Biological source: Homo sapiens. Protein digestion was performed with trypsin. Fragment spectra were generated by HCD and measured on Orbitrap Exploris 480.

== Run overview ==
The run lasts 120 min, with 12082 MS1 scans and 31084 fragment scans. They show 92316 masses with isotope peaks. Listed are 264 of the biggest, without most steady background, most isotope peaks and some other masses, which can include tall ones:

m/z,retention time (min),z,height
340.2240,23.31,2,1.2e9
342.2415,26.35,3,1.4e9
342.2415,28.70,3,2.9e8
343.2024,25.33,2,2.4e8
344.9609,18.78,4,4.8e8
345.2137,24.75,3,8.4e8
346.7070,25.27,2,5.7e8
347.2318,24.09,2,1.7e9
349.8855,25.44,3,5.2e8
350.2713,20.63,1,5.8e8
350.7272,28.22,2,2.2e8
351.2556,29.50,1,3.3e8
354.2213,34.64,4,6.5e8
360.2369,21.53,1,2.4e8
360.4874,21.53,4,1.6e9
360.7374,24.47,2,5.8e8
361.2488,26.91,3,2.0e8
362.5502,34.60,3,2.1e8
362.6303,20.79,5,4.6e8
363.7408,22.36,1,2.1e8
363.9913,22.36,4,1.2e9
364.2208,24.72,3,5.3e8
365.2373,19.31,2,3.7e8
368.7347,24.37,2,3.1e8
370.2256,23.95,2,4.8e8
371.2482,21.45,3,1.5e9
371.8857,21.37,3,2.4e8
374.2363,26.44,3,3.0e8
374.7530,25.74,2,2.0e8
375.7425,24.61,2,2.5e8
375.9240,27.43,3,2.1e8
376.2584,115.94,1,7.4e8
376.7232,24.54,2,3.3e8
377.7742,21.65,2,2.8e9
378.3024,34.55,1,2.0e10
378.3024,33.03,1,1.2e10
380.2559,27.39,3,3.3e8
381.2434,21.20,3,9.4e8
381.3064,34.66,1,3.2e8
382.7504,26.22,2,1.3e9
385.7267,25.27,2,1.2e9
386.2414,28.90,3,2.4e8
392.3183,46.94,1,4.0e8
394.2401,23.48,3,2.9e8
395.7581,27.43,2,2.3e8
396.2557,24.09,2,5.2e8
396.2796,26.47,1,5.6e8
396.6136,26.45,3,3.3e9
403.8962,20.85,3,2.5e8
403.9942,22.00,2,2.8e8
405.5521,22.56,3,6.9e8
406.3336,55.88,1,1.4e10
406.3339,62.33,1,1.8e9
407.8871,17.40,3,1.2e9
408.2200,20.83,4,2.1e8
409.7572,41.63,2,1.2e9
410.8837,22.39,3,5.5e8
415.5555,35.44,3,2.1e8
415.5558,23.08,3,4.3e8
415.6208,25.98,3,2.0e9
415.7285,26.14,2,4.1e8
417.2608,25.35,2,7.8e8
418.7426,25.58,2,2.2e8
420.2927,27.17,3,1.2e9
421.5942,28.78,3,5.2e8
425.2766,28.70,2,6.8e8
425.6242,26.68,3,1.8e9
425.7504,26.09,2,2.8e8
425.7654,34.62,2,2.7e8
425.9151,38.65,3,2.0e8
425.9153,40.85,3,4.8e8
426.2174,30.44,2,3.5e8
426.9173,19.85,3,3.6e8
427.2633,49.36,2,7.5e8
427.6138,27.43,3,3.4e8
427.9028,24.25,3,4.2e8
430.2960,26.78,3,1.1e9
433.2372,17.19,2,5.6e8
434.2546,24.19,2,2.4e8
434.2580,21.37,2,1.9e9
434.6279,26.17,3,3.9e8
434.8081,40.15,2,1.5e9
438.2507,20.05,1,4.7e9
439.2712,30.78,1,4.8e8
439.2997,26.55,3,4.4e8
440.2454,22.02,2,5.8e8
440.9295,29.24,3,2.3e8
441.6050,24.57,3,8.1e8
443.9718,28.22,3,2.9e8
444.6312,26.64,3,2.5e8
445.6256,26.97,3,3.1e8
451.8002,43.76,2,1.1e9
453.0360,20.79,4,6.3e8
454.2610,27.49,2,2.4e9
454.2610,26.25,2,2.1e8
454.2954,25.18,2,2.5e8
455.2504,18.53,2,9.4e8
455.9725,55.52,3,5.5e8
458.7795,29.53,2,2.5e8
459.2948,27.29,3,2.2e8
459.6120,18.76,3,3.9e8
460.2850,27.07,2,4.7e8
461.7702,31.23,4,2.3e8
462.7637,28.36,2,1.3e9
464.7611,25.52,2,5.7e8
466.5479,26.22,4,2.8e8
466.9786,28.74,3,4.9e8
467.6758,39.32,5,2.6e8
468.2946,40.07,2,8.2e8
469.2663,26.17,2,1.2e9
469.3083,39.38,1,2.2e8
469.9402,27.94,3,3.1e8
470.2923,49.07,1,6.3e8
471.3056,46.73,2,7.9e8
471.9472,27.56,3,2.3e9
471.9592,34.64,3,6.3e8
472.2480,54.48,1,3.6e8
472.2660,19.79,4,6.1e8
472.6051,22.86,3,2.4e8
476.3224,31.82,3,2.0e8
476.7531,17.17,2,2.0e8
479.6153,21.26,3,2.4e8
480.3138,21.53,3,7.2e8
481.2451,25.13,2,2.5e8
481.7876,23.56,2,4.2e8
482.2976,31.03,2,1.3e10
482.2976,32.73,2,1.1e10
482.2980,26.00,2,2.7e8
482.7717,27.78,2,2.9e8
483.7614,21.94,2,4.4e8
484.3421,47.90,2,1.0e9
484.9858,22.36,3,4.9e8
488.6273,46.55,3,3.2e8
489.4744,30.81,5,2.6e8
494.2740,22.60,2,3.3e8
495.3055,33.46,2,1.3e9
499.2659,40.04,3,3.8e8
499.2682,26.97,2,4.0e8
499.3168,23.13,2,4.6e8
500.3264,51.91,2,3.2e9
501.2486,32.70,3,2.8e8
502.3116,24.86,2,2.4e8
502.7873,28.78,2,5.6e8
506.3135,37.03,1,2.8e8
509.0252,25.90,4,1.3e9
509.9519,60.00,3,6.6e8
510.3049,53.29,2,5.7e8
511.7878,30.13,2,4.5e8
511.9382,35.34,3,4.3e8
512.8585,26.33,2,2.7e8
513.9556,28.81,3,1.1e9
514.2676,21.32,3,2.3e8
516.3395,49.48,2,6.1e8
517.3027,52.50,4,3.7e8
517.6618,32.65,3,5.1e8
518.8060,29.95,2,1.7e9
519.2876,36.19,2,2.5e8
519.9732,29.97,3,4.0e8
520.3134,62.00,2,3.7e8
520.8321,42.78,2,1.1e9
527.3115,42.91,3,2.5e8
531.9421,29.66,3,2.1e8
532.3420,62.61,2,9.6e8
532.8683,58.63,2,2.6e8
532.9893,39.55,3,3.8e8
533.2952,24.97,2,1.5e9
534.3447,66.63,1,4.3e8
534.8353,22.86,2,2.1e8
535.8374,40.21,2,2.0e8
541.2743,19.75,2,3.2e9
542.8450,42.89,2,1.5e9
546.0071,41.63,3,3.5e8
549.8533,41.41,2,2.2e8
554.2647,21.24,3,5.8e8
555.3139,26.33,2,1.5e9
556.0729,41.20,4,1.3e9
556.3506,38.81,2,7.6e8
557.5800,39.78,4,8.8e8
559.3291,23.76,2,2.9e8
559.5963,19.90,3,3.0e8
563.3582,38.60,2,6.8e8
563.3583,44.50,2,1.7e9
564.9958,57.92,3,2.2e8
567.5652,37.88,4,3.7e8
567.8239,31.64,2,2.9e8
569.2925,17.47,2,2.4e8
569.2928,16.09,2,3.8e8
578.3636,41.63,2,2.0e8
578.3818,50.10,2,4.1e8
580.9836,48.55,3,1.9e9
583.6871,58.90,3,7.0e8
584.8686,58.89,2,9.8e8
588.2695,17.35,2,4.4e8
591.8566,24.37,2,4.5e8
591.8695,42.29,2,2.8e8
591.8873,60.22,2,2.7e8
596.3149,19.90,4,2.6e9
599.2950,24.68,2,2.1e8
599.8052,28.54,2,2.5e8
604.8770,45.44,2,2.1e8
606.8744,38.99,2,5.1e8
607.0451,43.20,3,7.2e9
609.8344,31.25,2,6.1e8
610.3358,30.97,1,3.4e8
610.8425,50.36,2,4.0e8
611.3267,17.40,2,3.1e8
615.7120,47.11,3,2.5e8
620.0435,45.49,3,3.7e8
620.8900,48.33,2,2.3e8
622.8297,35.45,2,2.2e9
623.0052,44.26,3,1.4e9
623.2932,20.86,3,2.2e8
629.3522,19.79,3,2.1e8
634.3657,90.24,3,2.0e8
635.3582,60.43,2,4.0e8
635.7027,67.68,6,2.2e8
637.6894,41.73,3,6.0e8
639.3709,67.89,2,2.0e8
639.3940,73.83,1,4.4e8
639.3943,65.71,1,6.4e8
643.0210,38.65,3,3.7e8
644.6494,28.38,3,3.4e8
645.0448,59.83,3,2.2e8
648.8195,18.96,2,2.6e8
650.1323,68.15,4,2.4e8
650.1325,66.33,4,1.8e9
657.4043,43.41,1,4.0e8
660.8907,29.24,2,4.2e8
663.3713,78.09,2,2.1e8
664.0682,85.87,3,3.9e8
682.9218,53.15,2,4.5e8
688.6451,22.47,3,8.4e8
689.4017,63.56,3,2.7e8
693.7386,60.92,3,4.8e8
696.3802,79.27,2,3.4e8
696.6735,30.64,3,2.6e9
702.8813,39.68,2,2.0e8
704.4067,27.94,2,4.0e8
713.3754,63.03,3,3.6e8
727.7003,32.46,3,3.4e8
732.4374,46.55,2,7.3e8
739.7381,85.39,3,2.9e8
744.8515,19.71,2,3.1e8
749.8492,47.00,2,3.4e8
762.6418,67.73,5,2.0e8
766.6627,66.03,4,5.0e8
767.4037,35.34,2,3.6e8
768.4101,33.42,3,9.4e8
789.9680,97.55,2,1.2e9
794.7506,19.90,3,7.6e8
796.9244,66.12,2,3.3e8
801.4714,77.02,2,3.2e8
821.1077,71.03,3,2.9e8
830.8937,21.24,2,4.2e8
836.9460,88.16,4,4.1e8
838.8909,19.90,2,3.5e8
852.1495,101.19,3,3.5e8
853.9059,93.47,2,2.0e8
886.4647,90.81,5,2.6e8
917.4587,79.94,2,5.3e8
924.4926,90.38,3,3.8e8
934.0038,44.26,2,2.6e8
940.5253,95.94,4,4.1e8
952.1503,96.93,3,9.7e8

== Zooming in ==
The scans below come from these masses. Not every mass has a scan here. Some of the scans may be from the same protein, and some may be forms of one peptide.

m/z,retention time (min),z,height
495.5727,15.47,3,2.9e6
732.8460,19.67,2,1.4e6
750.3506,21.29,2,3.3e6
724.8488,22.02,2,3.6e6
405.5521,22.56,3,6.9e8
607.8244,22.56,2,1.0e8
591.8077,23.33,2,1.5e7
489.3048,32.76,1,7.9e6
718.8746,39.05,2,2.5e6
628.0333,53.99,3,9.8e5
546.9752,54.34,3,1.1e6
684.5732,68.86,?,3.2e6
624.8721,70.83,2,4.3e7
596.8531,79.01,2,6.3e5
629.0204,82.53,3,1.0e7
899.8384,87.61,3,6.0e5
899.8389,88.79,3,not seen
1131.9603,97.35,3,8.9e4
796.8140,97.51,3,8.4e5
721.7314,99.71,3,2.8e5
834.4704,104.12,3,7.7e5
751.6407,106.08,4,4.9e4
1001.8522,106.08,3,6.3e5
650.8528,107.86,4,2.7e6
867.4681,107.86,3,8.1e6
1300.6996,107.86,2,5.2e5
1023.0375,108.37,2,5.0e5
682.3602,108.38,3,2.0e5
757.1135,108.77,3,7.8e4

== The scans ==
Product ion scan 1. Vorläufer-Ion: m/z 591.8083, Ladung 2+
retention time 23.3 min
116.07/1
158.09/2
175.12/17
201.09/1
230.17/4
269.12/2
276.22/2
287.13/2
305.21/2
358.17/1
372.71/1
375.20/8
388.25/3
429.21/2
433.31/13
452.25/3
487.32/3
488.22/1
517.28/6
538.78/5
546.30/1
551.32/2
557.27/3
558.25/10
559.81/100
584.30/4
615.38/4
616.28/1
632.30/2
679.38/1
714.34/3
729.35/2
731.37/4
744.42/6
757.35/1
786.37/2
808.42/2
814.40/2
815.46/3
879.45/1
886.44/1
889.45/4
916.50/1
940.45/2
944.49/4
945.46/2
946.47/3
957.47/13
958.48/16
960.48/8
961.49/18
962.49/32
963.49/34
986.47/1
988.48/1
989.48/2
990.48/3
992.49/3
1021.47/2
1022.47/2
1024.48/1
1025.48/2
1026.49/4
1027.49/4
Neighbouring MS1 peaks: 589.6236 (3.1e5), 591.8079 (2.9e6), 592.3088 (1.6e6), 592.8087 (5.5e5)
Peptide call: [TMTpro]-M[Oxidation]VQEAER, very likely, 90%
Source protein: Heat shock-related 70 kDa protein 2 (HSPA2, P54652)
Annotated peaks: 158.09 y_1-NH3; 175.12 y_1; 287.13 y_2-NH3; 305.21 cleaved tag; 358.17 y_3-NH3; 375.20 y_3; 452.25 b_1; 487.32 b_2-CH4SO; 551.32 b_2; 559.81 precursor-CH4SO²⁺; 615.38 b_3-CH4SO; 632.30 y_5; 679.38 b_3; 714.34 y_6-NH3; 731.37 y_6; 744.42 b_4-CH4SO; 808.42 b_4; 815.46 b_5-CH4SO; 879.45 b_5; 944.49 b_6-CH4SO; 990.48 b_6-H2O

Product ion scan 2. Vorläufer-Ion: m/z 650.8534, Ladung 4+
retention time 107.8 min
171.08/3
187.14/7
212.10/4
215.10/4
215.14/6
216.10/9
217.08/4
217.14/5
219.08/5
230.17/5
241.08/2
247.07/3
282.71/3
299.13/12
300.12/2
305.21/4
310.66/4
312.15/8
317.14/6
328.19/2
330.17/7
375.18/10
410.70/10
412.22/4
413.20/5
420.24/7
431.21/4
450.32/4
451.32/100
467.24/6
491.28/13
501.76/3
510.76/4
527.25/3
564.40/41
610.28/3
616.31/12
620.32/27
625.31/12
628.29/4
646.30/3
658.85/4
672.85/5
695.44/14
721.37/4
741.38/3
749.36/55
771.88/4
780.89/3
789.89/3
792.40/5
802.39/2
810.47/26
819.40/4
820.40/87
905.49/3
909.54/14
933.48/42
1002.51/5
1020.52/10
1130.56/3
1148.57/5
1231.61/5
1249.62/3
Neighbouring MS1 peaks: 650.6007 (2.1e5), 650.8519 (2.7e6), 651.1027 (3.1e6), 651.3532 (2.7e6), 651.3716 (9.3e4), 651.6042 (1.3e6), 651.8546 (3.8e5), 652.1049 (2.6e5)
Peptide call: [TMTpro]-DAEEAISQTIDTIVDMIK[TMTpro], near certain, 99%
Source protein: Collagen alpha-1(VI) chain (COL6A1, P12109)
Annotated peaks: 187.14 internal-TI-CO; 215.10 internal-VD; 215.14 internal-TI; 216.10 internal-SQ; 217.08 internal-DT; 219.08 internal-DM-CO; 247.07 internal-DM; 282.71 y_2²⁺; 299.13 internal-SQT-H2O; 305.21 cleaved tag; 312.15 internal-TID-H2O; 317.14 internal-SQT; 328.19 internal-IVD; 330.17 internal-TID; 420.24 b_1; 431.21 internal-TIDT; 451.32 y_1; 491.28 b_2; 564.40 y_2; 620.32 b_3; 695.44 y_3; 721.37 a_4; 749.36 b_4; 792.40 a_5; 802.39 b_5-H2O; 810.47 y_4; 820.40 b_5; 905.49 a_6; 909.54 y_5; 933.48 b_6; 1002.51 b_7-H2O; 1020.52 b_7; 1130.56 b_8-H2O; 1148.57 b_8; 1231.61 b_9-H2O; 1249.62 b_9

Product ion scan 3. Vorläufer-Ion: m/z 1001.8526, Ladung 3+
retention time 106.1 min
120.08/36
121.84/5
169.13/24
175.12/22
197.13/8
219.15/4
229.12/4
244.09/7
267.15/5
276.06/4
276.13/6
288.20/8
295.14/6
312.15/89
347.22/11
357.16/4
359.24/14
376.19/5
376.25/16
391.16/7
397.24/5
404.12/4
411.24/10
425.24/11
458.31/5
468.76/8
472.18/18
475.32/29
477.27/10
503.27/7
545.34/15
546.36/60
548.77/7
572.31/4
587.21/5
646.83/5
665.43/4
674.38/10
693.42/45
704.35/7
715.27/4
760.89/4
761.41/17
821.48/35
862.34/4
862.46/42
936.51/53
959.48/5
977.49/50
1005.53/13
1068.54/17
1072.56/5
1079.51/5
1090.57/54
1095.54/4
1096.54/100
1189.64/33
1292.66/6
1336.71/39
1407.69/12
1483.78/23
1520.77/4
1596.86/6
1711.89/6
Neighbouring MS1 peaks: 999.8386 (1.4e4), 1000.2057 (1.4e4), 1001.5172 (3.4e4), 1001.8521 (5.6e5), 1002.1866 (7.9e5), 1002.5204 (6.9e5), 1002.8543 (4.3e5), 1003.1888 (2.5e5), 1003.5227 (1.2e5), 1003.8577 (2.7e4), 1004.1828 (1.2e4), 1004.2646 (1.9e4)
Peptide call: [TMTpro]-AVAFQDC[Carbamidomethyl]PVDLFFVLDTSESVALR, near certain, 99%
Source protein: Collagen alpha-1(VI) chain (COL6A1, P12109)
Annotated peaks: 120.08 immonium F; 169.13 internal-PV-CO; 175.12 y_1; 197.13 internal-PV; 229.12 internal-DL; 244.09 internal-QD; 267.15 internal-FF-CO; 276.06 internal-DC[Carbamidomethyl]; 276.13 internal-FQ; 288.20 y_2; 295.14 internal-FF; 312.15 internal-PVD; 357.16 internal-C[Carbamidomethyl]PV; 359.24 y_3; 376.19 internal-DLF; 376.25 b_1; 391.16 internal-FQD; 404.12 internal-QDC[Carbamidomethyl]; 425.24 internal-PVDL; 458.31 y_4; 472.18 internal-DC[Carbamidomethyl]PV; 475.32 b_2; 545.34 y_5; 546.36 b_3; 572.31 internal-PVDLF; 665.43 a_4; 674.38 y_6; 693.42 b_4; 761.41 y_7; 821.48 b_5; 862.46 y_8; 936.51 b_6; 959.48 y_9-H2O; 977.49 y_9; 1068.54 a_7; 1072.56 y_10-H2O; 1079.51 b_7-NH3; 1090.57 y_10; 1096.54 b_7; 1189.64 y_11; 1292.66 b_9; 1336.71 y_12; 1407.69 b_10; 1483.78 y_13; 1520.77 b_11; 1596.86 y_14; 1711.89 y_15

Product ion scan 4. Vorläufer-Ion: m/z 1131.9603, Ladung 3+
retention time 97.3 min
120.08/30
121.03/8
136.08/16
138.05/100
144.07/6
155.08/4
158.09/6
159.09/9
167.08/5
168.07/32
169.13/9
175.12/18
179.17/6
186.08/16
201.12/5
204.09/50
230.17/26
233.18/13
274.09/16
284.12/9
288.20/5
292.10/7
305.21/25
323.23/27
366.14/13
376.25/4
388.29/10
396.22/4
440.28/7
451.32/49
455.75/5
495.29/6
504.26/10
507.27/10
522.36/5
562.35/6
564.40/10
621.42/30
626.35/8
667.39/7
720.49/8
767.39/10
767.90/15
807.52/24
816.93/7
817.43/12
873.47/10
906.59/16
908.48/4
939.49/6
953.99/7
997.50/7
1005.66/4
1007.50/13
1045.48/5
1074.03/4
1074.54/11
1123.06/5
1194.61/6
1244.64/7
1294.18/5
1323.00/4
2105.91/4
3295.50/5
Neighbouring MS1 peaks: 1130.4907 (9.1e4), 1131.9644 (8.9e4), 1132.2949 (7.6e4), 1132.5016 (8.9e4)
Peptide call: [TMTpro]-SDTQRDTTPLNVLC[Carbamidomethyl]SPGIQVVSVGIK[TMTpro] isolated at M+1, near certain, 98%
Source protein: Collagen alpha-1(VI) chain (COL6A1, P12109)
Annotated peaks: 305.21 cleaved tag; 396.22 internal-PGIQ; 451.32 y_1; 495.29 internal-PGIQV; 504.26 b_6²⁺; 507.27 b_2; 564.40 y_2; 621.42 y_3; 720.49 y_4; 767.39 b_11²⁺; 767.90 b_11²⁺ isotope; 807.52 y_5; 816.93 b_12²⁺; 817.43 b_12²⁺ isotope; 873.47 b_13²⁺; 906.59 y_6; 1005.66 y_7; 1007.50 b_6; 1074.03 b_17²⁺; 1074.54 b_17²⁺ isotope; 1194.61 b_19²⁺

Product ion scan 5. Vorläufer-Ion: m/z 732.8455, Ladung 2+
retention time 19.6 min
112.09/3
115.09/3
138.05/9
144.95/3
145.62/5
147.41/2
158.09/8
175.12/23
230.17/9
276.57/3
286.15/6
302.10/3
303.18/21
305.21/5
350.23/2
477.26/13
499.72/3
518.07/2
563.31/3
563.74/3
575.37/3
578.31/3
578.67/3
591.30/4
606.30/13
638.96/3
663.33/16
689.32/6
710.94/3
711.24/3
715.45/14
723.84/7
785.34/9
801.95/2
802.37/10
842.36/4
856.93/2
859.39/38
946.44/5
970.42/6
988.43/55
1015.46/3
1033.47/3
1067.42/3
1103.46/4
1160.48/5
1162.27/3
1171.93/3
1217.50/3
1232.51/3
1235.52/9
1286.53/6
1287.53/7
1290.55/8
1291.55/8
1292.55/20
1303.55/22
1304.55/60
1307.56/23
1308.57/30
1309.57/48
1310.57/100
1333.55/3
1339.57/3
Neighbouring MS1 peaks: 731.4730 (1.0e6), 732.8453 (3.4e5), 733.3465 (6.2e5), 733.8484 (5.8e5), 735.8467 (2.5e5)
Peptide call: [TMTpro]-GDEGP[Oxidation]P[Oxidation]GSEGAR, likely, 75%; another sequence or form, long shot, 25%
Source protein: Collagen alpha-1(VI) chain (COL6A1, P12109), if the peptide is right
Annotated peaks: 112.09 immonium R-NH3; 158.09 y_1-NH3; 175.12 y_1; 286.15 y_3-NH3; 302.10 internal-DEG; 303.18 y_3; 305.21 cleaved tag; 477.26 b_2; 578.31 a_3; 606.30 b_3; 663.33 b_4; 689.32 y_7; 723.84 precursor-H2O²⁺; 785.34 y_8-NH3; 802.37 y_8; 842.36 y_9-NH3; 859.39 y_9; 946.44 b_7; 970.42 y_10-H2O; 988.43 y_10; 1015.46 b_8-H2O; 1033.47 b_8; 1103.46 y_11

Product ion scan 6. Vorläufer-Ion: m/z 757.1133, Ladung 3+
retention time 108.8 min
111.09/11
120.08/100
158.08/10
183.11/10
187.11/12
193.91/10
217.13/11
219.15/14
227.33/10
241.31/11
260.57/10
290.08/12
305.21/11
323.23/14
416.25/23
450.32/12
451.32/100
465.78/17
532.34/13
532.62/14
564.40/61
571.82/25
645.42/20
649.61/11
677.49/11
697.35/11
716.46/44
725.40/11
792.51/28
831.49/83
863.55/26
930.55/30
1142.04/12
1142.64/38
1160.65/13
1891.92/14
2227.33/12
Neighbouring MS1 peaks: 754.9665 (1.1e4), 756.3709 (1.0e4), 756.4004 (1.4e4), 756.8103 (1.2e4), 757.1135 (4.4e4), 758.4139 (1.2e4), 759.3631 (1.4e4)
Peptide call: [TMTpro]-NLLADVETFVADILK[TMTpro], near certain, 99%
Source protein: Src kinase-associated phosphoprotein 2 (SKAP2, O75563)
Annotated peaks: 120.08 immonium F; 305.21 cleaved tag; 451.32 y_1; 532.34 b_2; 564.40 y_2; 645.42 b_3; 677.49 y_3; 716.46 b_4; 792.51 y_4; 831.49 b_5; 863.55 y_5; 930.55 b_6; 1142.64 b_8-H2O; 1160.65 b_8

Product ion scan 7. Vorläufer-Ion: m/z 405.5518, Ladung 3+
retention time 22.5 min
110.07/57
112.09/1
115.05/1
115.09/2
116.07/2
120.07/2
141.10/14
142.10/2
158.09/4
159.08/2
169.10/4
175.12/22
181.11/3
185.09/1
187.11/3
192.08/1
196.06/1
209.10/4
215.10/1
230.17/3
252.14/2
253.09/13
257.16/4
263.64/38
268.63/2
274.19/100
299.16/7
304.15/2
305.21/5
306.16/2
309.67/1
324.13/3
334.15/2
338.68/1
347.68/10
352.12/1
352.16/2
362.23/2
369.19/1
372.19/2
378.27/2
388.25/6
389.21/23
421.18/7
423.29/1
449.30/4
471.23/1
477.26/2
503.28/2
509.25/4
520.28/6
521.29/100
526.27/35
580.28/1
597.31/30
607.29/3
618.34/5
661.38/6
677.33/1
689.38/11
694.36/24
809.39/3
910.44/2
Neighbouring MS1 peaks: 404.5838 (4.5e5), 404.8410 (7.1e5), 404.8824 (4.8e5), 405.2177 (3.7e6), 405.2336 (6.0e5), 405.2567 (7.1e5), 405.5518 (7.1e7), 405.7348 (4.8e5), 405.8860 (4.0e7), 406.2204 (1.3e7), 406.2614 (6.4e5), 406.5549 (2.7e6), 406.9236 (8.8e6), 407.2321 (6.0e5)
Peptide call: [TMTpro]-TDPAHDVR, near certain, 99%
Source protein: Collagen alpha-1(VI) chain (COL6A1, P12109)
Annotated peaks: 110.07 immonium H; 112.09 immonium R-NH3; 141.10 internal-PA-CO; 158.09 y_1-NH3; 169.10 internal-PA; 175.12 y_1; 181.11 internal-AH-CO; 187.11 internal-DV-CO; 209.10 internal-AH; 215.10 internal-DV; 253.09 internal-HD; 257.16 y_2-NH3; 263.64 y_4²⁺; 274.19 y_2; 299.16 y_5²⁺; 305.21 cleaved tag; 306.16 internal-PAH; 324.13 internal-AHD; 338.68 y_6-H2O²⁺; 347.68 y_6²⁺; 352.16 internal-HDV; 372.19 y_3-NH3; 378.27 a_1; 389.21 y_3; 421.18 internal-DPAH; 471.23 b_6²⁺; 503.28 b_2-H2O; 509.25 y_4-NH3; 521.29 b_2; 526.27 y_4; 580.28 y_5-NH3; 597.31 y_5; 618.34 b_3; 661.38 a_4; 677.33 y_6-NH3; 689.38 b_4; 694.36 y_6; 809.39 y_7

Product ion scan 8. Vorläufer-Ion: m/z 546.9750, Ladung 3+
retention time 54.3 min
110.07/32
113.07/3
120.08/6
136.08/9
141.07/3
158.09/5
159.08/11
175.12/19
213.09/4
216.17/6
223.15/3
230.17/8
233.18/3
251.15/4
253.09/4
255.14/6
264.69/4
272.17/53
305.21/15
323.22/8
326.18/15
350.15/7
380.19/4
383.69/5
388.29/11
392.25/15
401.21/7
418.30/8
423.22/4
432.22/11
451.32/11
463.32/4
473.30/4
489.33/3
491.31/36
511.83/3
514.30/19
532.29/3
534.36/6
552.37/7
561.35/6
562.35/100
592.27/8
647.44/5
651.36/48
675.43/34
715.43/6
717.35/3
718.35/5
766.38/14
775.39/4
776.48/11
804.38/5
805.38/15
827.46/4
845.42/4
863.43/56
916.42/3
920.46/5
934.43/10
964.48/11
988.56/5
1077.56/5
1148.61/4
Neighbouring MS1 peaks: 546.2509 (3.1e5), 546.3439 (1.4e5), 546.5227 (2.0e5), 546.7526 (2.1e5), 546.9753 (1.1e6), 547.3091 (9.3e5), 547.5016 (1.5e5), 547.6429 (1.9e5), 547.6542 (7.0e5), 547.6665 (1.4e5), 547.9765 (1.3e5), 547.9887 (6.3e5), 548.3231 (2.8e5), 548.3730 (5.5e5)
Peptide call: [TMTpro]-SVAITPDHLEPR, near certain, 99%
Source protein: Collagen alpha-1(VI) chain (COL6A1, P12109)
Annotated peaks: 110.07 immonium H; 158.09 y_1-NH3; 175.12 y_1; 213.09 internal-PD; 223.15 internal-HL-CO; 251.15 internal-HL; 253.09 internal-DH; 255.14 y_2-NH3; 272.17 y_2; 305.21 cleaved tag; 326.18 y_5²⁺; 350.15 internal-PDH; 380.19 internal-HLE; 383.69 y_6²⁺; 392.25 b_1; 401.21 y_3; 423.22 y_7-H2O²⁺; 432.22 y_7²⁺; 463.32 a_2; 473.30 b_2-H2O; 491.31 b_2; 514.30 y_4; 534.36 a_3; 562.35 b_3; 592.27 internal-PDHLE; 647.44 a_4; 651.36 y_5; 675.43 b_4; 766.38 y_6; 776.48 b_5; 845.42 y_7-H2O; 863.43 y_7; 964.48 y_8; 988.56 b_7; 1077.56 y_9; 1148.61 y_10

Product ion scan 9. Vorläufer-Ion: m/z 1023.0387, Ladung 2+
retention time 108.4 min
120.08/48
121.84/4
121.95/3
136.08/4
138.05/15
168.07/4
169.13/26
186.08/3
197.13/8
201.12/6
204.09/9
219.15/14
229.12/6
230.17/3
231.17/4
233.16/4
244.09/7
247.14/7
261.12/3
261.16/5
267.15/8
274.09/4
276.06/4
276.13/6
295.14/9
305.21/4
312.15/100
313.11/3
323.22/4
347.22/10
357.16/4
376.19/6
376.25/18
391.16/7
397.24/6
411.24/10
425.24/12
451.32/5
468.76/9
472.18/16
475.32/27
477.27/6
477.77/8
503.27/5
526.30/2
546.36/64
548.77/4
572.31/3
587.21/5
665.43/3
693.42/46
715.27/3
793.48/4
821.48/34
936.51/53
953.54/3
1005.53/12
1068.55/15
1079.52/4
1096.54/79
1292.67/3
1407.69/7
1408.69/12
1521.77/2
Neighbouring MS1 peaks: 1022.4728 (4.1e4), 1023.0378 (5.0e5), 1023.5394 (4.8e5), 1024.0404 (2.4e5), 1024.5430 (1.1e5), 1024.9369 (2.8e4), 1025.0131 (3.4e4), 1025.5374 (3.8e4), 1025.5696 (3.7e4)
Compared with scan 3, this peptide measures about 958.47 Da lighter. The peaks in common include that scan's b_2, b_3, b_4, b_5, b_6, b_7, b_9 and b_10. Moved by the same mass: that scan's y_11 to 231.17 (y_2 here).
Peptide call: [TMTpro]-AVAFQDC[Carbamidomethyl]PVDLFFVL, near certain, 99%
Source protein: Collagen alpha-1(VI) chain (COL6A1, P12109)
Annotated peaks: 120.08 immonium F; 169.13 internal-PV-CO; 197.13 internal-PV; 201.12 internal-DL-CO; 219.15 internal-FV-CO; 229.12 internal-DL; 231.17 y_2; 233.16 internal-LF-CO; 244.09 internal-QD; 247.14 internal-FV; 261.16 internal-LF; 267.15 internal-FF-CO; 276.06 internal-DC[Carbamidomethyl]; 276.13 internal-FQ; 295.14 internal-FF; 305.21 cleaved tag; 312.15 internal-PVD; 357.16 internal-C[Carbamidomethyl]PV; 376.19 internal-DLF; 376.25 b_1; 391.16 internal-FQD; 425.24 internal-PVDL; 472.18 internal-DC[Carbamidomethyl]PV; 475.32 b_2; 546.36 b_3; 572.31 internal-PVDLF; 665.43 a_4; 693.42 b_4; 793.48 a_5; 821.48 b_5; 936.51 b_6; 1068.55 a_7; 1079.52 b_7-NH3; 1096.54 b_7; 1292.67 b_9; 1407.69 b_10; 1408.69 b_10 isotope

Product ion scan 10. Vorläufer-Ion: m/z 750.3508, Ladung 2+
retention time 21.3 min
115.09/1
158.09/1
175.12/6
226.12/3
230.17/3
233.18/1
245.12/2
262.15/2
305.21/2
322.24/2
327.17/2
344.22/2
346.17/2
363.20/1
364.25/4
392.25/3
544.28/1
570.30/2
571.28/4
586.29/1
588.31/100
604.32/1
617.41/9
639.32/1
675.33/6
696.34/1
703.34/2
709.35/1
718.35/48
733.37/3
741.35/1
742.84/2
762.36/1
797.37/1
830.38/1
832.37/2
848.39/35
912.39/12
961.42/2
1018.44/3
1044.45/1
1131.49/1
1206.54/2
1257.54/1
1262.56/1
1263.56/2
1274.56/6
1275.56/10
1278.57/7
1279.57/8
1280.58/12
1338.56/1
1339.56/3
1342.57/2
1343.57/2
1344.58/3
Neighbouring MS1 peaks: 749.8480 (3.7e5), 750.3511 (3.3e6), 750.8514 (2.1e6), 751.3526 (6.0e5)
Peptide call: [TMTpro]-SM[Oxidation]EEDPQTSR, near certain, 99%
Source protein: DNA-dependent protein kinase catalytic subunit (PRKDC, P78527)
Annotated peaks: 158.09 y_1-NH3; 175.12 y_1; 226.12 internal-PQ; 245.12 y_2-NH3; 262.15 y_2; 305.21 cleaved tag; 327.17 internal-PQT; 346.17 y_3-NH3; 363.20 y_3; 364.25 a_1; 392.25 b_1; 570.30 y_5-H2O; 571.28 y_5-NH3; 588.31 y_5; 604.32 b_3-CH4SO; 703.34 y_6; 718.35 precursor-CH4SO²⁺; 733.37 b_4-CH4SO; 741.35 precursor-H2O²⁺; 797.37 b_4; 832.37 y_7; 848.39 b_5-CH4SO; 912.39 b_5; 961.42 y_8; 1044.45 y_9-CH4SO

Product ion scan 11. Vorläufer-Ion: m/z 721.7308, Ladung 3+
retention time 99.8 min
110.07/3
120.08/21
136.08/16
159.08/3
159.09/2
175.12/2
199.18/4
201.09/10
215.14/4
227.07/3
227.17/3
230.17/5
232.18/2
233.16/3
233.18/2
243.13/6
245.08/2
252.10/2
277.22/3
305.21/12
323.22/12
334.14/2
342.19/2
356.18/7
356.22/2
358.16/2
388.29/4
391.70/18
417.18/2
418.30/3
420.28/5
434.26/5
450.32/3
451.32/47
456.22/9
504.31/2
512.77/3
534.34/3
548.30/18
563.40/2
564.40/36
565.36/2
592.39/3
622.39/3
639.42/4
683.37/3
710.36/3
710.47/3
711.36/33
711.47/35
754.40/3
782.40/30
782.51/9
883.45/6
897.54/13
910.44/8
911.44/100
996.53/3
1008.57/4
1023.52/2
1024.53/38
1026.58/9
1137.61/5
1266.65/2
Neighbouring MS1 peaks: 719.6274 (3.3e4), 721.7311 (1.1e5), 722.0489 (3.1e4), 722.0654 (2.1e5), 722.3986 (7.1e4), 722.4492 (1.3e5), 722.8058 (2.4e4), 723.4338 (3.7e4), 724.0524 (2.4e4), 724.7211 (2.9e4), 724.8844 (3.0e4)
Peptide call: [TMTpro]-ENYAELLEDAFLK[TMTpro], near certain, 99%
Source protein: Collagen alpha-1(VI) chain (COL6A1, P12109)
Annotated peaks: 120.08 immonium F; 136.08 immonium Y; 199.18 internal-LL-CO; 201.09 internal-AE; 215.14 internal-EL-CO; 227.07 internal-ED-H2O; 227.17 internal-LL; 243.13 internal-EL; 245.08 internal-ED; 305.21 cleaved tag; 334.14 internal-DAF; 356.22 internal-ELL; 358.16 internal-LED; 434.26 b_1; 451.32 y_1; 548.30 b_2; 564.40 y_2; 683.37 a_3; 711.36 b_3; 711.47 y_3; 754.40 a_4; 782.40 b_4; 782.51 y_4; 883.45 a_5; 897.54 y_5; 911.44 b_5; 996.53 a_6; 1008.57 y_6-H2O; 1024.53 b_6; 1026.58 y_6; 1137.61 b_7; 1266.65 b_8

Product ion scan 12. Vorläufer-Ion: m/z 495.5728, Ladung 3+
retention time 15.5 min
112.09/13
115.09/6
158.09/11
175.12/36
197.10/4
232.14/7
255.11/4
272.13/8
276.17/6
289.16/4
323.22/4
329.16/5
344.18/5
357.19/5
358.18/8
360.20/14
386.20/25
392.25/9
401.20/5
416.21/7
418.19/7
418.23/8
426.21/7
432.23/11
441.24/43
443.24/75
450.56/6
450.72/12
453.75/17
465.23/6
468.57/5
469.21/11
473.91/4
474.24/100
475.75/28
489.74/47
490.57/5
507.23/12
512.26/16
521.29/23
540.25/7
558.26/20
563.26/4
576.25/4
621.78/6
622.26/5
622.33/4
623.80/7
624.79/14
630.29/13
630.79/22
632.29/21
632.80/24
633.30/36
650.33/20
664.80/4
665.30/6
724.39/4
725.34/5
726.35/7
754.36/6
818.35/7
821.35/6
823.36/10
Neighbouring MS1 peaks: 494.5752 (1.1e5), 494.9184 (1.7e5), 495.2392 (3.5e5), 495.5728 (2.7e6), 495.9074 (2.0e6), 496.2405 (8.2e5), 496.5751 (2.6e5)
Peptide call: [TMTpro]-SEEGRDM[Oxidation]ANR, near certain, 99%
Source protein: Rho-related GTP-binding protein RhoC (RHOC, P08134)
Annotated peaks: 112.09 immonium R-NH3; 158.09 y_1-NH3; 175.12 y_1; 272.13 y_2-NH3; 289.16 y_2; 329.16 internal-GRD; 360.20 y_3; 386.20 y_7-CH4SO²⁺; 392.25 b_1; 418.19 y_7²⁺; 432.23 b_5²⁺; 443.24 y_4-CH4SO; 474.24 precursor-CH4SO³⁺; 489.74 b_6²⁺; 507.23 y_4; 521.29 b_2; 558.26 y_5-CH4SO; 563.26 b_7²⁺; 622.26 y_5; 622.33 a_3; 650.33 b_3; 818.35 y_7-NH3

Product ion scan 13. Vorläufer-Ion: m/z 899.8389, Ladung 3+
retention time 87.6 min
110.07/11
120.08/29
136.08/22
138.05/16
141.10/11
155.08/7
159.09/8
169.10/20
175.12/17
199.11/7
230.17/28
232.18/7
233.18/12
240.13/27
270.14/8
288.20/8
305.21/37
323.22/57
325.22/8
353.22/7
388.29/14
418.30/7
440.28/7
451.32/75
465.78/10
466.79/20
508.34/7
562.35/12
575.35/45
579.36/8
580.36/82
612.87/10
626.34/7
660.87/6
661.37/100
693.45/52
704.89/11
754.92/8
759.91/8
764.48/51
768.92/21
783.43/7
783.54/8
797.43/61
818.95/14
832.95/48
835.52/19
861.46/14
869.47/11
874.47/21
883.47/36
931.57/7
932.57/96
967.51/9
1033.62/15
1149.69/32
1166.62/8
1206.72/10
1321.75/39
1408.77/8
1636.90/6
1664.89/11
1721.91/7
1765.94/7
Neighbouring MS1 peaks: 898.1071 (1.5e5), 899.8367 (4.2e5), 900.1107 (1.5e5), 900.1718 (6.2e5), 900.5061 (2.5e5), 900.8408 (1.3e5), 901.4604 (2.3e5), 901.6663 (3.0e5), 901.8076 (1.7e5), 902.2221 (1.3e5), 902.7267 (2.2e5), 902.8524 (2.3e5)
Peptide call: [TMTpro]-RLLLFSDGN[Deamidated]SQGATPAAIEK[TMTpro], near certain, 99%
Source protein: Collagen alpha-1(VI) chain (COL6A1, P12109)
Annotated peaks: 120.08 immonium F; 141.10 internal-PA-CO; 169.10 internal-PA; 199.11 internal-TP; 240.13 internal-PAA; 270.14 internal-ATP; 305.21 cleaved tag; 353.22 internal-PAAI; 451.32 y_1; 466.79 y_6²⁺; 562.35 y_2-H2O; 575.35 b_7²⁺; 580.36 y_2; 661.37 b_9²⁺; 693.45 y_3; 704.89 b_10²⁺; 759.91 b_11-H2O²⁺; 764.48 y_4; 768.92 b_11²⁺; 783.54 b_4-NH3; 797.43 b_12²⁺; 832.95 b_13²⁺; 835.52 y_5; 874.47 b_14-H2O²⁺; 883.47 b_14²⁺; 932.57 y_6; 967.51 b_16²⁺; 1033.62 y_7; 1149.69 b_7; 1206.72 b_8; 1321.75 b_9; 1408.77 b_10; 1636.90 a_13; 1664.89 b_13; 1765.94 b_14

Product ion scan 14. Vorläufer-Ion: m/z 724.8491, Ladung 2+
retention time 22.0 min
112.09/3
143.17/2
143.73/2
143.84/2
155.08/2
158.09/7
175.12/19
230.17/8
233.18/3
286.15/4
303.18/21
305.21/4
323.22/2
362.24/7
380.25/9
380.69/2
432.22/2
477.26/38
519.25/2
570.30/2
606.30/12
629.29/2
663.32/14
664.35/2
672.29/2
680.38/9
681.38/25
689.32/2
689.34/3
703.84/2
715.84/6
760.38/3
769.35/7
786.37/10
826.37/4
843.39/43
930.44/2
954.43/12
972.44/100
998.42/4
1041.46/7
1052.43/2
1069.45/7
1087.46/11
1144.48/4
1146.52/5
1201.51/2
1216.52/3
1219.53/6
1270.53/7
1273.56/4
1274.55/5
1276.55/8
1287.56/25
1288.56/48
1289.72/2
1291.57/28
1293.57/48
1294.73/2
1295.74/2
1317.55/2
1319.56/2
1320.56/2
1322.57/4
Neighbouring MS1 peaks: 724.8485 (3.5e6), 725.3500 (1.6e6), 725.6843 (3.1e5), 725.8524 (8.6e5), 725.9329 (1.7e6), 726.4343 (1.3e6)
Peptide call: [TMTpro]-GDEGPP[Oxidation]GSEGAR, likely, 75%; another sequence or form, long shot, 25%
Source protein: Collagen alpha-1(VI) chain (COL6A1, P12109), if the peptide is right
Annotated peaks: 112.09 immonium R-NH3; 155.08 internal-GP; 158.09 y_1-NH3; 175.12 y_1; 286.15 y_3-NH3; 303.18 y_3; 305.21 cleaved tag; 362.24 b_1; 432.22 y_4; 477.26 b_2; 519.25 y_5; 606.30 b_3; 663.32 b_4; 672.29 y_7-NH3; 689.32 y_7; 715.84 precursor-H2O²⁺; 760.38 b_5; 769.35 y_8-NH3; 786.37 y_8; 826.37 y_9-NH3; 843.39 y_9; 930.44 b_7; 954.43 y_10-H2O; 972.44 y_10; 1069.45 y_11-H2O; 1087.46 y_11; 1146.52 b_9

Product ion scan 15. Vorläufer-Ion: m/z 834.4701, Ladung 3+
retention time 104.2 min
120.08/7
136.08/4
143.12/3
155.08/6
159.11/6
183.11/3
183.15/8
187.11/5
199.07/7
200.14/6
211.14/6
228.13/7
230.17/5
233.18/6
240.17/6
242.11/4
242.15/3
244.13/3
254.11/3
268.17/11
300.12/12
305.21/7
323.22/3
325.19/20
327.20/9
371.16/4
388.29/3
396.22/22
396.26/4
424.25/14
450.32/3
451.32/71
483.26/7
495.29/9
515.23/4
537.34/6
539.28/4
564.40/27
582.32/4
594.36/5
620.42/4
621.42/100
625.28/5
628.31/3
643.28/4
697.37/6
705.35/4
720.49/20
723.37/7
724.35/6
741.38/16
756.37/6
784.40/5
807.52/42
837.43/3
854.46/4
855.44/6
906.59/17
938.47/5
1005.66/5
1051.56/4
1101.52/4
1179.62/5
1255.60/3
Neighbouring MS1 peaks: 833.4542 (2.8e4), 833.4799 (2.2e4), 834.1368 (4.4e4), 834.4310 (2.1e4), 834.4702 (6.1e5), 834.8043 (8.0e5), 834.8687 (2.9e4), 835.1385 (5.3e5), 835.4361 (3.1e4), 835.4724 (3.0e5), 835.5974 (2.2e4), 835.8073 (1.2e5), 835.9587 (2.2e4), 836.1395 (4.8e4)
Peptide call: DTTPLNVLC[Carbamidomethyl]SPGIQVVSVGIK[TMTpro], near certain, 99%
Source protein: Collagen alpha-1(VI) chain (COL6A1, P12109)
Annotated peaks: 155.08 internal-PG; 159.11 internal-VS-CO; 183.15 internal-PL-CO; 187.11 internal-VS; 199.07 b_2-H2O; 200.14 internal-LN-CO; 211.14 internal-PL; 228.13 internal-LN; 242.11 internal-SPG; 242.15 internal-IQ; 244.13 internal-SVG; 268.17 internal-PGI; 300.12 b_3-H2O; 305.21 cleaved tag; 325.19 internal-PLN; 327.20 internal-LNV; 396.22 internal-PGIQ; 424.25 internal-PLNV; 451.32 y_1; 495.29 internal-PGIQV; 537.34 internal-PLNVL; 564.40 y_2; 594.36 internal-PGIQVV; 621.42 y_3; 625.28 b_6-NH3; 697.37 internal-PLNVLC[Carbamidomethyl]; 720.49 y_4; 723.37 b_7-H2O; 724.35 b_7-NH3; 741.38 b_7; 807.52 y_5; 837.43 b_8-NH3; 854.46 b_8; 906.59 y_6; 1005.66 y_7; 1101.52 b_10; 1255.60 b_12

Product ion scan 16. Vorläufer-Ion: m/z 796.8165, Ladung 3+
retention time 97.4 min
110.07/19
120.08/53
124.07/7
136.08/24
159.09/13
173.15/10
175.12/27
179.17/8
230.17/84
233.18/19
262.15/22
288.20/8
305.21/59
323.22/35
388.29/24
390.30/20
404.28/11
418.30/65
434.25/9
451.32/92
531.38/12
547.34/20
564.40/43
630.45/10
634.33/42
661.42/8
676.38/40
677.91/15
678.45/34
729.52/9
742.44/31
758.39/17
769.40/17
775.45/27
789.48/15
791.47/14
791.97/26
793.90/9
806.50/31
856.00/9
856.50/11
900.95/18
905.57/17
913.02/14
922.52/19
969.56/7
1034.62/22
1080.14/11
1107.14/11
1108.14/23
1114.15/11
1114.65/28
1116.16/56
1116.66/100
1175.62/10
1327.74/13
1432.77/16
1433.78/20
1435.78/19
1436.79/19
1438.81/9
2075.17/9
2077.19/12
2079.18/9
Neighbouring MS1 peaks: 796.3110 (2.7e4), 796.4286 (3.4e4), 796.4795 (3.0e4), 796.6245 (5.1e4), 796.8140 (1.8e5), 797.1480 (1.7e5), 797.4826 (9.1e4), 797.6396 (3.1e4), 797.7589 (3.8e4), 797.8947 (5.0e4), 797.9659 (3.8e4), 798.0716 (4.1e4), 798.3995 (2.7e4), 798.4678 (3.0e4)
Peptide call: [TMTpro]-IEEVFK[TMTpro]EVQNLK[TMTpro], near certain, 99%
Source protein: Fibroleukin (FGL2, Q14314)
Annotated peaks: 120.08 immonium F; 305.21 cleaved tag; 390.30 a_1; 418.30 b_1; 451.32 y_1; 547.34 b_2; 564.40 y_2; 661.42 y_3-NH3; 676.38 b_3; 677.91 b_6²⁺; 678.45 y_3; 742.44 b_7²⁺; 775.45 b_4; 789.48 y_4-NH3; 791.97 b_8²⁺; 806.50 y_4; 856.00 b_9²⁺; 856.50 b_9²⁺ isotope; 905.57 y_5; 913.02 b_10²⁺; 922.52 b_5; 969.56 b_11²⁺; 1034.62 y_6

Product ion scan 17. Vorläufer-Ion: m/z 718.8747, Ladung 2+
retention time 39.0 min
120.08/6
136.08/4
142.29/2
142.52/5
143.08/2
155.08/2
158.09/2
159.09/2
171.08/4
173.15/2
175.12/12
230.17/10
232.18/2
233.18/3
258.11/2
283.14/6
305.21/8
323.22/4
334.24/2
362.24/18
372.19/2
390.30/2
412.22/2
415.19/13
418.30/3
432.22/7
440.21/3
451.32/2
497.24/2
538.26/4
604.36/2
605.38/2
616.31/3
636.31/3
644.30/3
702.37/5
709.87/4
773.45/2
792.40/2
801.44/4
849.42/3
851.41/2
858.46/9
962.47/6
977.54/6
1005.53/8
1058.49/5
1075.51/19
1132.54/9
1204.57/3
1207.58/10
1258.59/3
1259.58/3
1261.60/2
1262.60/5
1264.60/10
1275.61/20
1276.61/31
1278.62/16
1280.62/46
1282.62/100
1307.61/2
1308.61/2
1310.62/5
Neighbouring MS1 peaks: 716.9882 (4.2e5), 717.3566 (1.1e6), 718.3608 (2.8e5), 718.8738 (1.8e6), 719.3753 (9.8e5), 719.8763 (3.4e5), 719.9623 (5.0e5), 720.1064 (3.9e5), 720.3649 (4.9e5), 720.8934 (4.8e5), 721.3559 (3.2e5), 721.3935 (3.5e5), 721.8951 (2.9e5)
Peptide call: [TMTpro]-GP[Oxidation]P[Oxidation]GGVGFP[Oxidation]GSR, likely, 75%; another sequence or form, long shot, 25%
Source protein: Collagen alpha-1(IV) chain (COL4A1, P02462), if the peptide is right
Annotated peaks: 120.08 immonium F; 158.09 y_1-NH3; 175.12 y_1; 258.11 internal-P[Oxidation]GS; 305.21 cleaved tag; 334.24 a_1; 362.24 b_1; 415.19 y_4-NH3; 432.22 y_4; 440.21 internal-P[Oxidation]P[Oxidation]GGV; 497.24 internal-P[Oxidation]P[Oxidation]GGVG; 538.26 y_11²⁺; 636.31 y_6; 702.37 b_5; 709.87 precursor-H2O²⁺; 773.45 a_6; 792.40 y_8; 801.44 b_6; 849.42 y_9; 858.46 b_7; 962.47 y_10; 977.54 a_8; 1005.53 b_8; 1058.49 y_11-NH3; 1075.51 y_11

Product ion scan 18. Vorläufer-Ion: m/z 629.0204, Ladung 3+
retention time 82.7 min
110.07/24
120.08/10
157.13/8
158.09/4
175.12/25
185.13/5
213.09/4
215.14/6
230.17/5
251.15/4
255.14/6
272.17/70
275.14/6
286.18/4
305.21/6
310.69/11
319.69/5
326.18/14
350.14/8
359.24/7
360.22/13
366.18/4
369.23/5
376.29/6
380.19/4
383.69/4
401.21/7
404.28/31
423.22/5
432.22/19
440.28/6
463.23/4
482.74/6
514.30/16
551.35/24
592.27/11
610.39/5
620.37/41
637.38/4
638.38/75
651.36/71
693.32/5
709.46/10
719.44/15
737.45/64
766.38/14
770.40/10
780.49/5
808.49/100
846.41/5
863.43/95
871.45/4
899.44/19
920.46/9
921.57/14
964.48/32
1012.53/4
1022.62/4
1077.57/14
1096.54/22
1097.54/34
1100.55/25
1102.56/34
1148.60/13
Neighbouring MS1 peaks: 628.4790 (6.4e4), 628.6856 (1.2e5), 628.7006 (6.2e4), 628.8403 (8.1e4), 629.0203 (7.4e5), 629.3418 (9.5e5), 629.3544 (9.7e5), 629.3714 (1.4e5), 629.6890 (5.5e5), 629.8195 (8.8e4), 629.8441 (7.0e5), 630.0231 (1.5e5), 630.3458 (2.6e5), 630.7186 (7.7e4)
Relative to scan 8, this peptide measures about 246.14 Da heavier. Shared peaks include scan 8's y_5²⁺, y_6, y_6²⁺, y_7, y_7²⁺, y_8, y_9 and y_10. Shifted by that mass: that scan's b_1 to 638.38 (b_3 here), b_2 to 737.45 (b_4 here), b_3 to 808.49 (b_5 here), b_4 to 921.57 (b_6 here), b_5 to 1022.62 (b_7 here).
Peptide call: [TMTpro]-VFSVAITPDHLEPR, near certain, 99%
Source protein: Collagen alpha-1(VI) chain (COL6A1, P12109)
Annotated peaks: 110.07 immonium H; 120.08 immonium F; 157.13 internal-AI-CO; 158.09 y_1-NH3; 175.12 y_1; 185.13 internal-AI; 213.09 internal-PD; 215.14 internal-IT; 251.15 internal-HL; 255.14 y_2-NH3; 272.17 y_2; 286.18 internal-AIT; 305.21 cleaved tag; 326.18 y_5²⁺; 350.14 internal-PDH; 366.18 internal-DHL; 376.29 a_1; 380.19 internal-HLE; 383.69 y_6²⁺; 401.21 y_3; 404.28 b_1; 423.22 y_7-H2O²⁺; 432.22 y_7²⁺; 463.23 internal-PDHL; 482.74 y_8²⁺; 514.30 y_4; 551.35 b_2; 592.27 internal-PDHLE; 610.39 a_3; 620.37 b_3-H2O; 638.38 b_3; 651.36 y_5; 709.46 a_4; 719.44 b_4-H2O; 737.45 b_4; 766.38 y_6; 780.49 a_5; 808.49 b_5; 846.41 y_7-NH3; 863.43 y_7; 921.57 b_6; 964.48 y_8; 1022.62 b_7; 1077.57 y_9; 1148.60 y_10

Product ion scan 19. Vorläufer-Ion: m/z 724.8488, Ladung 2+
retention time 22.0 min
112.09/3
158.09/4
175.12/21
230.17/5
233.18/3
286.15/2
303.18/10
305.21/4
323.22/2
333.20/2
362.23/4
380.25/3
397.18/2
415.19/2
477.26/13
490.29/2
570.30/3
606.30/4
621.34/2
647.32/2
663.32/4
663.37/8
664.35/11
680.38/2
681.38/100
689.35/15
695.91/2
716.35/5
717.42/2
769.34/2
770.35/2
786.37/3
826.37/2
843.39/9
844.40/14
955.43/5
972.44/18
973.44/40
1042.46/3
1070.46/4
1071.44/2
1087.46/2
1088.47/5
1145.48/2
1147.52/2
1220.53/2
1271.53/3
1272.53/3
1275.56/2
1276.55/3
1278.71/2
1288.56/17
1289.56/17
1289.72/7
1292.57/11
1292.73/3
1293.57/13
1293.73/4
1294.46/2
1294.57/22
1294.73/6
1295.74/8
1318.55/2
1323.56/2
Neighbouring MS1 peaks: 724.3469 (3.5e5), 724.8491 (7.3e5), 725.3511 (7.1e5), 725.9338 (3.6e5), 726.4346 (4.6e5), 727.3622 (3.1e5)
Peptide call: [TMTpro]-GDEGPP[Oxidation]GSEGAR, likely, 70%; another sequence or form, long shot, 30%
Source protein: Collagen alpha-1(VI) chain (COL6A1, P12109), if the peptide is right
Annotated peaks: 112.09 immonium R-NH3; 158.09 y_1-NH3; 175.12 y_1; 286.15 y_3-NH3; 303.18 y_3; 305.21 cleaved tag; 362.23 b_1; 415.19 y_4-NH3; 477.26 b_2; 606.30 b_3; 663.32 b_4; 769.34 y_8-NH3; 786.37 y_8; 826.37 y_9-NH3; 843.39 y_9; 972.44 y_10; 1087.46 y_11

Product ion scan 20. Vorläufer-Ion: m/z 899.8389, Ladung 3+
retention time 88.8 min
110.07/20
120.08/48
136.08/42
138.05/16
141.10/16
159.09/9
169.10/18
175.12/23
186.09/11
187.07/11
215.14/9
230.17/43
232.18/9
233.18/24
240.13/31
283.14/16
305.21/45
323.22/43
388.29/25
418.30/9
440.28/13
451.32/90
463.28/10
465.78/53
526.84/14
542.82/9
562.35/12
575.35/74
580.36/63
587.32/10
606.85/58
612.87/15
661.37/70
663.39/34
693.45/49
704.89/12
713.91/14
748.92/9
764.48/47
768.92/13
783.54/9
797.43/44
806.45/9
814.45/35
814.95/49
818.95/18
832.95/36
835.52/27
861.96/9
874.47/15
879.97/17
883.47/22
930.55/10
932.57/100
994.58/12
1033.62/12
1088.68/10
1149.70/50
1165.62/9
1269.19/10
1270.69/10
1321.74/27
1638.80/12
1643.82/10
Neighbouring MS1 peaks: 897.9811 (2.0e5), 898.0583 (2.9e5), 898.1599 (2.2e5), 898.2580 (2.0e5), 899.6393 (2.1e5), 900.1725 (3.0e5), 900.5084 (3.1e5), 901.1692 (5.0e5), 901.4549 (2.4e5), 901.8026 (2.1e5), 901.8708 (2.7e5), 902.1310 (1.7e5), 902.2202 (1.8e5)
The same precursor as scan 13. Recurring here: that scan's b_14²⁺, y_1, y_2, y_3, y_4, y_5, y_6 and y_7.
Peptide call: [TMTpro]-RLLLFSDGN[Deamidated]SQGATPAAIEK[TMTpro], near certain, 98%
Source protein: Collagen alpha-1(VI) chain (COL6A1, P12109)
Annotated peaks: 120.08 immonium F; 141.10 internal-PA-CO; 169.10 internal-PA; 186.09 internal-QG; 240.13 internal-PAA; 305.21 cleaved tag; 451.32 y_1; 562.35 y_2-H2O; 575.35 b_7²⁺; 580.36 y_2; 661.37 b_9²⁺; 693.45 y_3; 704.89 b_10²⁺; 764.48 y_4; 768.92 b_11²⁺; 783.54 b_4-NH3; 797.43 b_12²⁺; 832.95 b_13²⁺; 835.52 y_5; 874.47 b_14-H2O²⁺; 883.47 b_14²⁺; 932.57 y_6; 1033.62 y_7; 1149.70 b_7; 1321.74 b_9

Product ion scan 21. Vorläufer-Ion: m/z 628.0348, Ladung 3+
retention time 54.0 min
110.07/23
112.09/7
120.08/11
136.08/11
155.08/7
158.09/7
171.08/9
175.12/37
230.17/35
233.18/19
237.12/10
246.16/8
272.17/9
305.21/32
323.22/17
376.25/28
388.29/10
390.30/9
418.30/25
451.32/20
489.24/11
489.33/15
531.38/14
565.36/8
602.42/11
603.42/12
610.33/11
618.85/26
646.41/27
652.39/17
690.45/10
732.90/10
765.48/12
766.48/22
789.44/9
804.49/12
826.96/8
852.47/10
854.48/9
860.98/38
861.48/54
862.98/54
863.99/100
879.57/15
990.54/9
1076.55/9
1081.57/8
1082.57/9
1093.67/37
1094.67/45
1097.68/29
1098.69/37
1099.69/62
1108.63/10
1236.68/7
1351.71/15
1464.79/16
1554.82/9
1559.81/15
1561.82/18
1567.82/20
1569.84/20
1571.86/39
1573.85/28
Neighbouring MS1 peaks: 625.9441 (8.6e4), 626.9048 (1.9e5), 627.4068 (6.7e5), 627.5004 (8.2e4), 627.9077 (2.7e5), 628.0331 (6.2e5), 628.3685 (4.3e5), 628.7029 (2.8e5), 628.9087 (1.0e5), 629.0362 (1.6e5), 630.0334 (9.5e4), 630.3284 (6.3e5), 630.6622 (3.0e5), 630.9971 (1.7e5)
Peptide call: [TMTpro]-ILDQSEAE[Methyl]K[TMTpro]AR, very likely, 85%; another sequence or form, long shot, 15%
Source protein: Major vault protein (MVP, Q14764)
Annotated peaks: 112.09 immonium R-NH3; 158.09 y_1-NH3; 175.12 y_1; 246.16 y_2; 305.21 cleaved tag; 390.30 a_1; 418.30 b_1; 531.38 b_2; 610.33 y_8-NH3²⁺; 618.85 y_8²⁺; 646.41 b_3; 732.90 y_10²⁺; 804.49 y_4-NH3; 990.54 b_6; 1108.63 y_7; 1236.68 y_8; 1351.71 y_9; 1464.79 y_10

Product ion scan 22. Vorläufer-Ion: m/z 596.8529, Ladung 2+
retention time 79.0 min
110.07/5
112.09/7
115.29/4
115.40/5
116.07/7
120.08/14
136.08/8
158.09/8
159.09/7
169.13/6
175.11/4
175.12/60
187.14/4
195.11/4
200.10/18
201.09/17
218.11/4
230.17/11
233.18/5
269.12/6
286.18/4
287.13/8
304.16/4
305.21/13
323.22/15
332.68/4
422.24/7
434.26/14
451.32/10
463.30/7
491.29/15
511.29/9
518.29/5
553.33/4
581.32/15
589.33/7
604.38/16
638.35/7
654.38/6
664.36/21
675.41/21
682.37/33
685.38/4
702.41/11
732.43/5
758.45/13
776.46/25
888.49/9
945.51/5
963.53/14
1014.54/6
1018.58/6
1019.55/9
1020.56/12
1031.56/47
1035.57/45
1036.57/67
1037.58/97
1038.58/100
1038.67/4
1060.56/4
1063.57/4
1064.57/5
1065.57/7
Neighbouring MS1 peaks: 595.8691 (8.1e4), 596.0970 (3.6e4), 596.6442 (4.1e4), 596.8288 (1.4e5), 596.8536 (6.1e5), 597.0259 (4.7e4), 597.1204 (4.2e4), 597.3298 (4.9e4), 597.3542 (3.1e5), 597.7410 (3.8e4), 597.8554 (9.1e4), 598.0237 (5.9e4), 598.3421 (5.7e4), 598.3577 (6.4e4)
Peptide call: [TMTpro]-WLATIER, near certain, 99%
Source protein: Collagen alpha-1(IV) chain (COL4A1, P02462)
Annotated peaks: 112.09 immonium R-NH3; 158.09 y_1-NH3; 159.09 immonium W; 175.12 y_1; 286.18 internal-LAT; 287.13 y_2-NH3; 304.16 y_2; 305.21 cleaved tag; 463.30 a_1; 491.29 b_1; 518.29 y_4; 589.33 y_5; 604.38 b_2; 675.41 b_3; 685.38 y_6-NH3; 702.41 y_6; 758.45 b_4-H2O; 776.46 b_4; 1018.58 b_6

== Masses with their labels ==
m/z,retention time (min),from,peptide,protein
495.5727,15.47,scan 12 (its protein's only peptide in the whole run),[TMTpro]-SEEGRDM[Oxidation]ANR,RHOC (rests on one peptide)
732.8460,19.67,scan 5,[TMTpro]-GDEGP[Oxidation]P[Oxidation]GSEGAR (uncertain),"COL6A1, if the peptide is right"
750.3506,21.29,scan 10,[TMTpro]-SM[Oxidation]EEDPQTSR,PRKDC
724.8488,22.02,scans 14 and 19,[TMTpro]-GDEGPP[Oxidation]GSEGAR (uncertain),"COL6A1, if the peptide is right"
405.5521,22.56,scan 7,[TMTpro]-TDPAHDVR,COL6A1
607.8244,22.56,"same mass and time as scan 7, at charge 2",[TMTpro]-TDPAHDVR,COL6A1
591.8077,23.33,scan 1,[TMTpro]-M[Oxidation]VQEAER,HSPA2
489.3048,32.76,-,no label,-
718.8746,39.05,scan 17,[TMTpro]-GP[Oxidation]P[Oxidation]GGVGFP[Oxidation]GSR (uncertain),"COL4A1, if the peptide is right"
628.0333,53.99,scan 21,[TMTpro]-ILDQSEAE[Methyl]K[TMTpro]AR,MVP
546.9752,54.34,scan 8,[TMTpro]-SVAITPDHLEPR,COL6A1
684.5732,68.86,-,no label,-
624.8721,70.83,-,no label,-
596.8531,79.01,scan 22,[TMTpro]-WLATIER,COL4A1
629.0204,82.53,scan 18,[TMTpro]-VFSVAITPDHLEPR,COL6A1
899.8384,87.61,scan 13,[TMTpro]-RLLLFSDGN[Deamidated]SQGATPAAIEK[TMTpro],COL6A1
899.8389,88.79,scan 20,[TMTpro]-RLLLFSDGN[Deamidated]SQGATPAAIEK[TMTpro],COL6A1
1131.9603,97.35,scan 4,[TMTpro]-SDTQRDTTPLNVLC[Carbamidomethyl]SPGIQVVSVGIK[TMTpro] isolated at M+1,COL6A1
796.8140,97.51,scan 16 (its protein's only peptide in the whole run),[TMTpro]-IEEVFK[TMTpro]EVQNLK[TMTpro],FGL2 (rests on one peptide)
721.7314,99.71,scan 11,[TMTpro]-ENYAELLEDAFLK[TMTpro],COL6A1
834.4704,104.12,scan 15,DTTPLNVLC[Carbamidomethyl]SPGIQVVSVGIK[TMTpro],COL6A1
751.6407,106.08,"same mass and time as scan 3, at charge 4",[TMTpro]-AVAFQDC[Carbamidomethyl]PVDLFFVLDTSESVALR,COL6A1
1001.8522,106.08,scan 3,[TMTpro]-AVAFQDC[Carbamidomethyl]PVDLFFVLDTSESVALR,COL6A1
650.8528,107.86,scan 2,[TMTpro]-DAEEAISQTIDTIVDMIK[TMTpro],COL6A1
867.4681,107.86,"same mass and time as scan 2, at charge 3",[TMTpro]-DAEEAISQTIDTIVDMIK[TMTpro],COL6A1
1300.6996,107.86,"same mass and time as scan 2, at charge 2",[TMTpro]-DAEEAISQTIDTIVDMIK[TMTpro],COL6A1
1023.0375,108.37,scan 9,[TMTpro]-AVAFQDC[Carbamidomethyl]PVDLFFVL,COL6A1
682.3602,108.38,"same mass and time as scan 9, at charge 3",[TMTpro]-AVAFQDC[Carbamidomethyl]PVDLFFVL,COL6A1
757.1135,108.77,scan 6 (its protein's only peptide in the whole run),[TMTpro]-NLLADVETFVADILK[TMTpro],SKAP2 (rests on one peptide)

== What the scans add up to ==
- Scans 2, 3, 4, 7, 8, 9, 11, 13, 15, 18 and 20: 10 peptides of Collagen alpha-1(VI) chain (COL6A1, P12109). These scans cover residues 28-51, 186-199, 223-240, 732-757, 791-803, 865-872 and 938-957 of its 1028 residues. Scans 5, 14 and 19 may belong here too.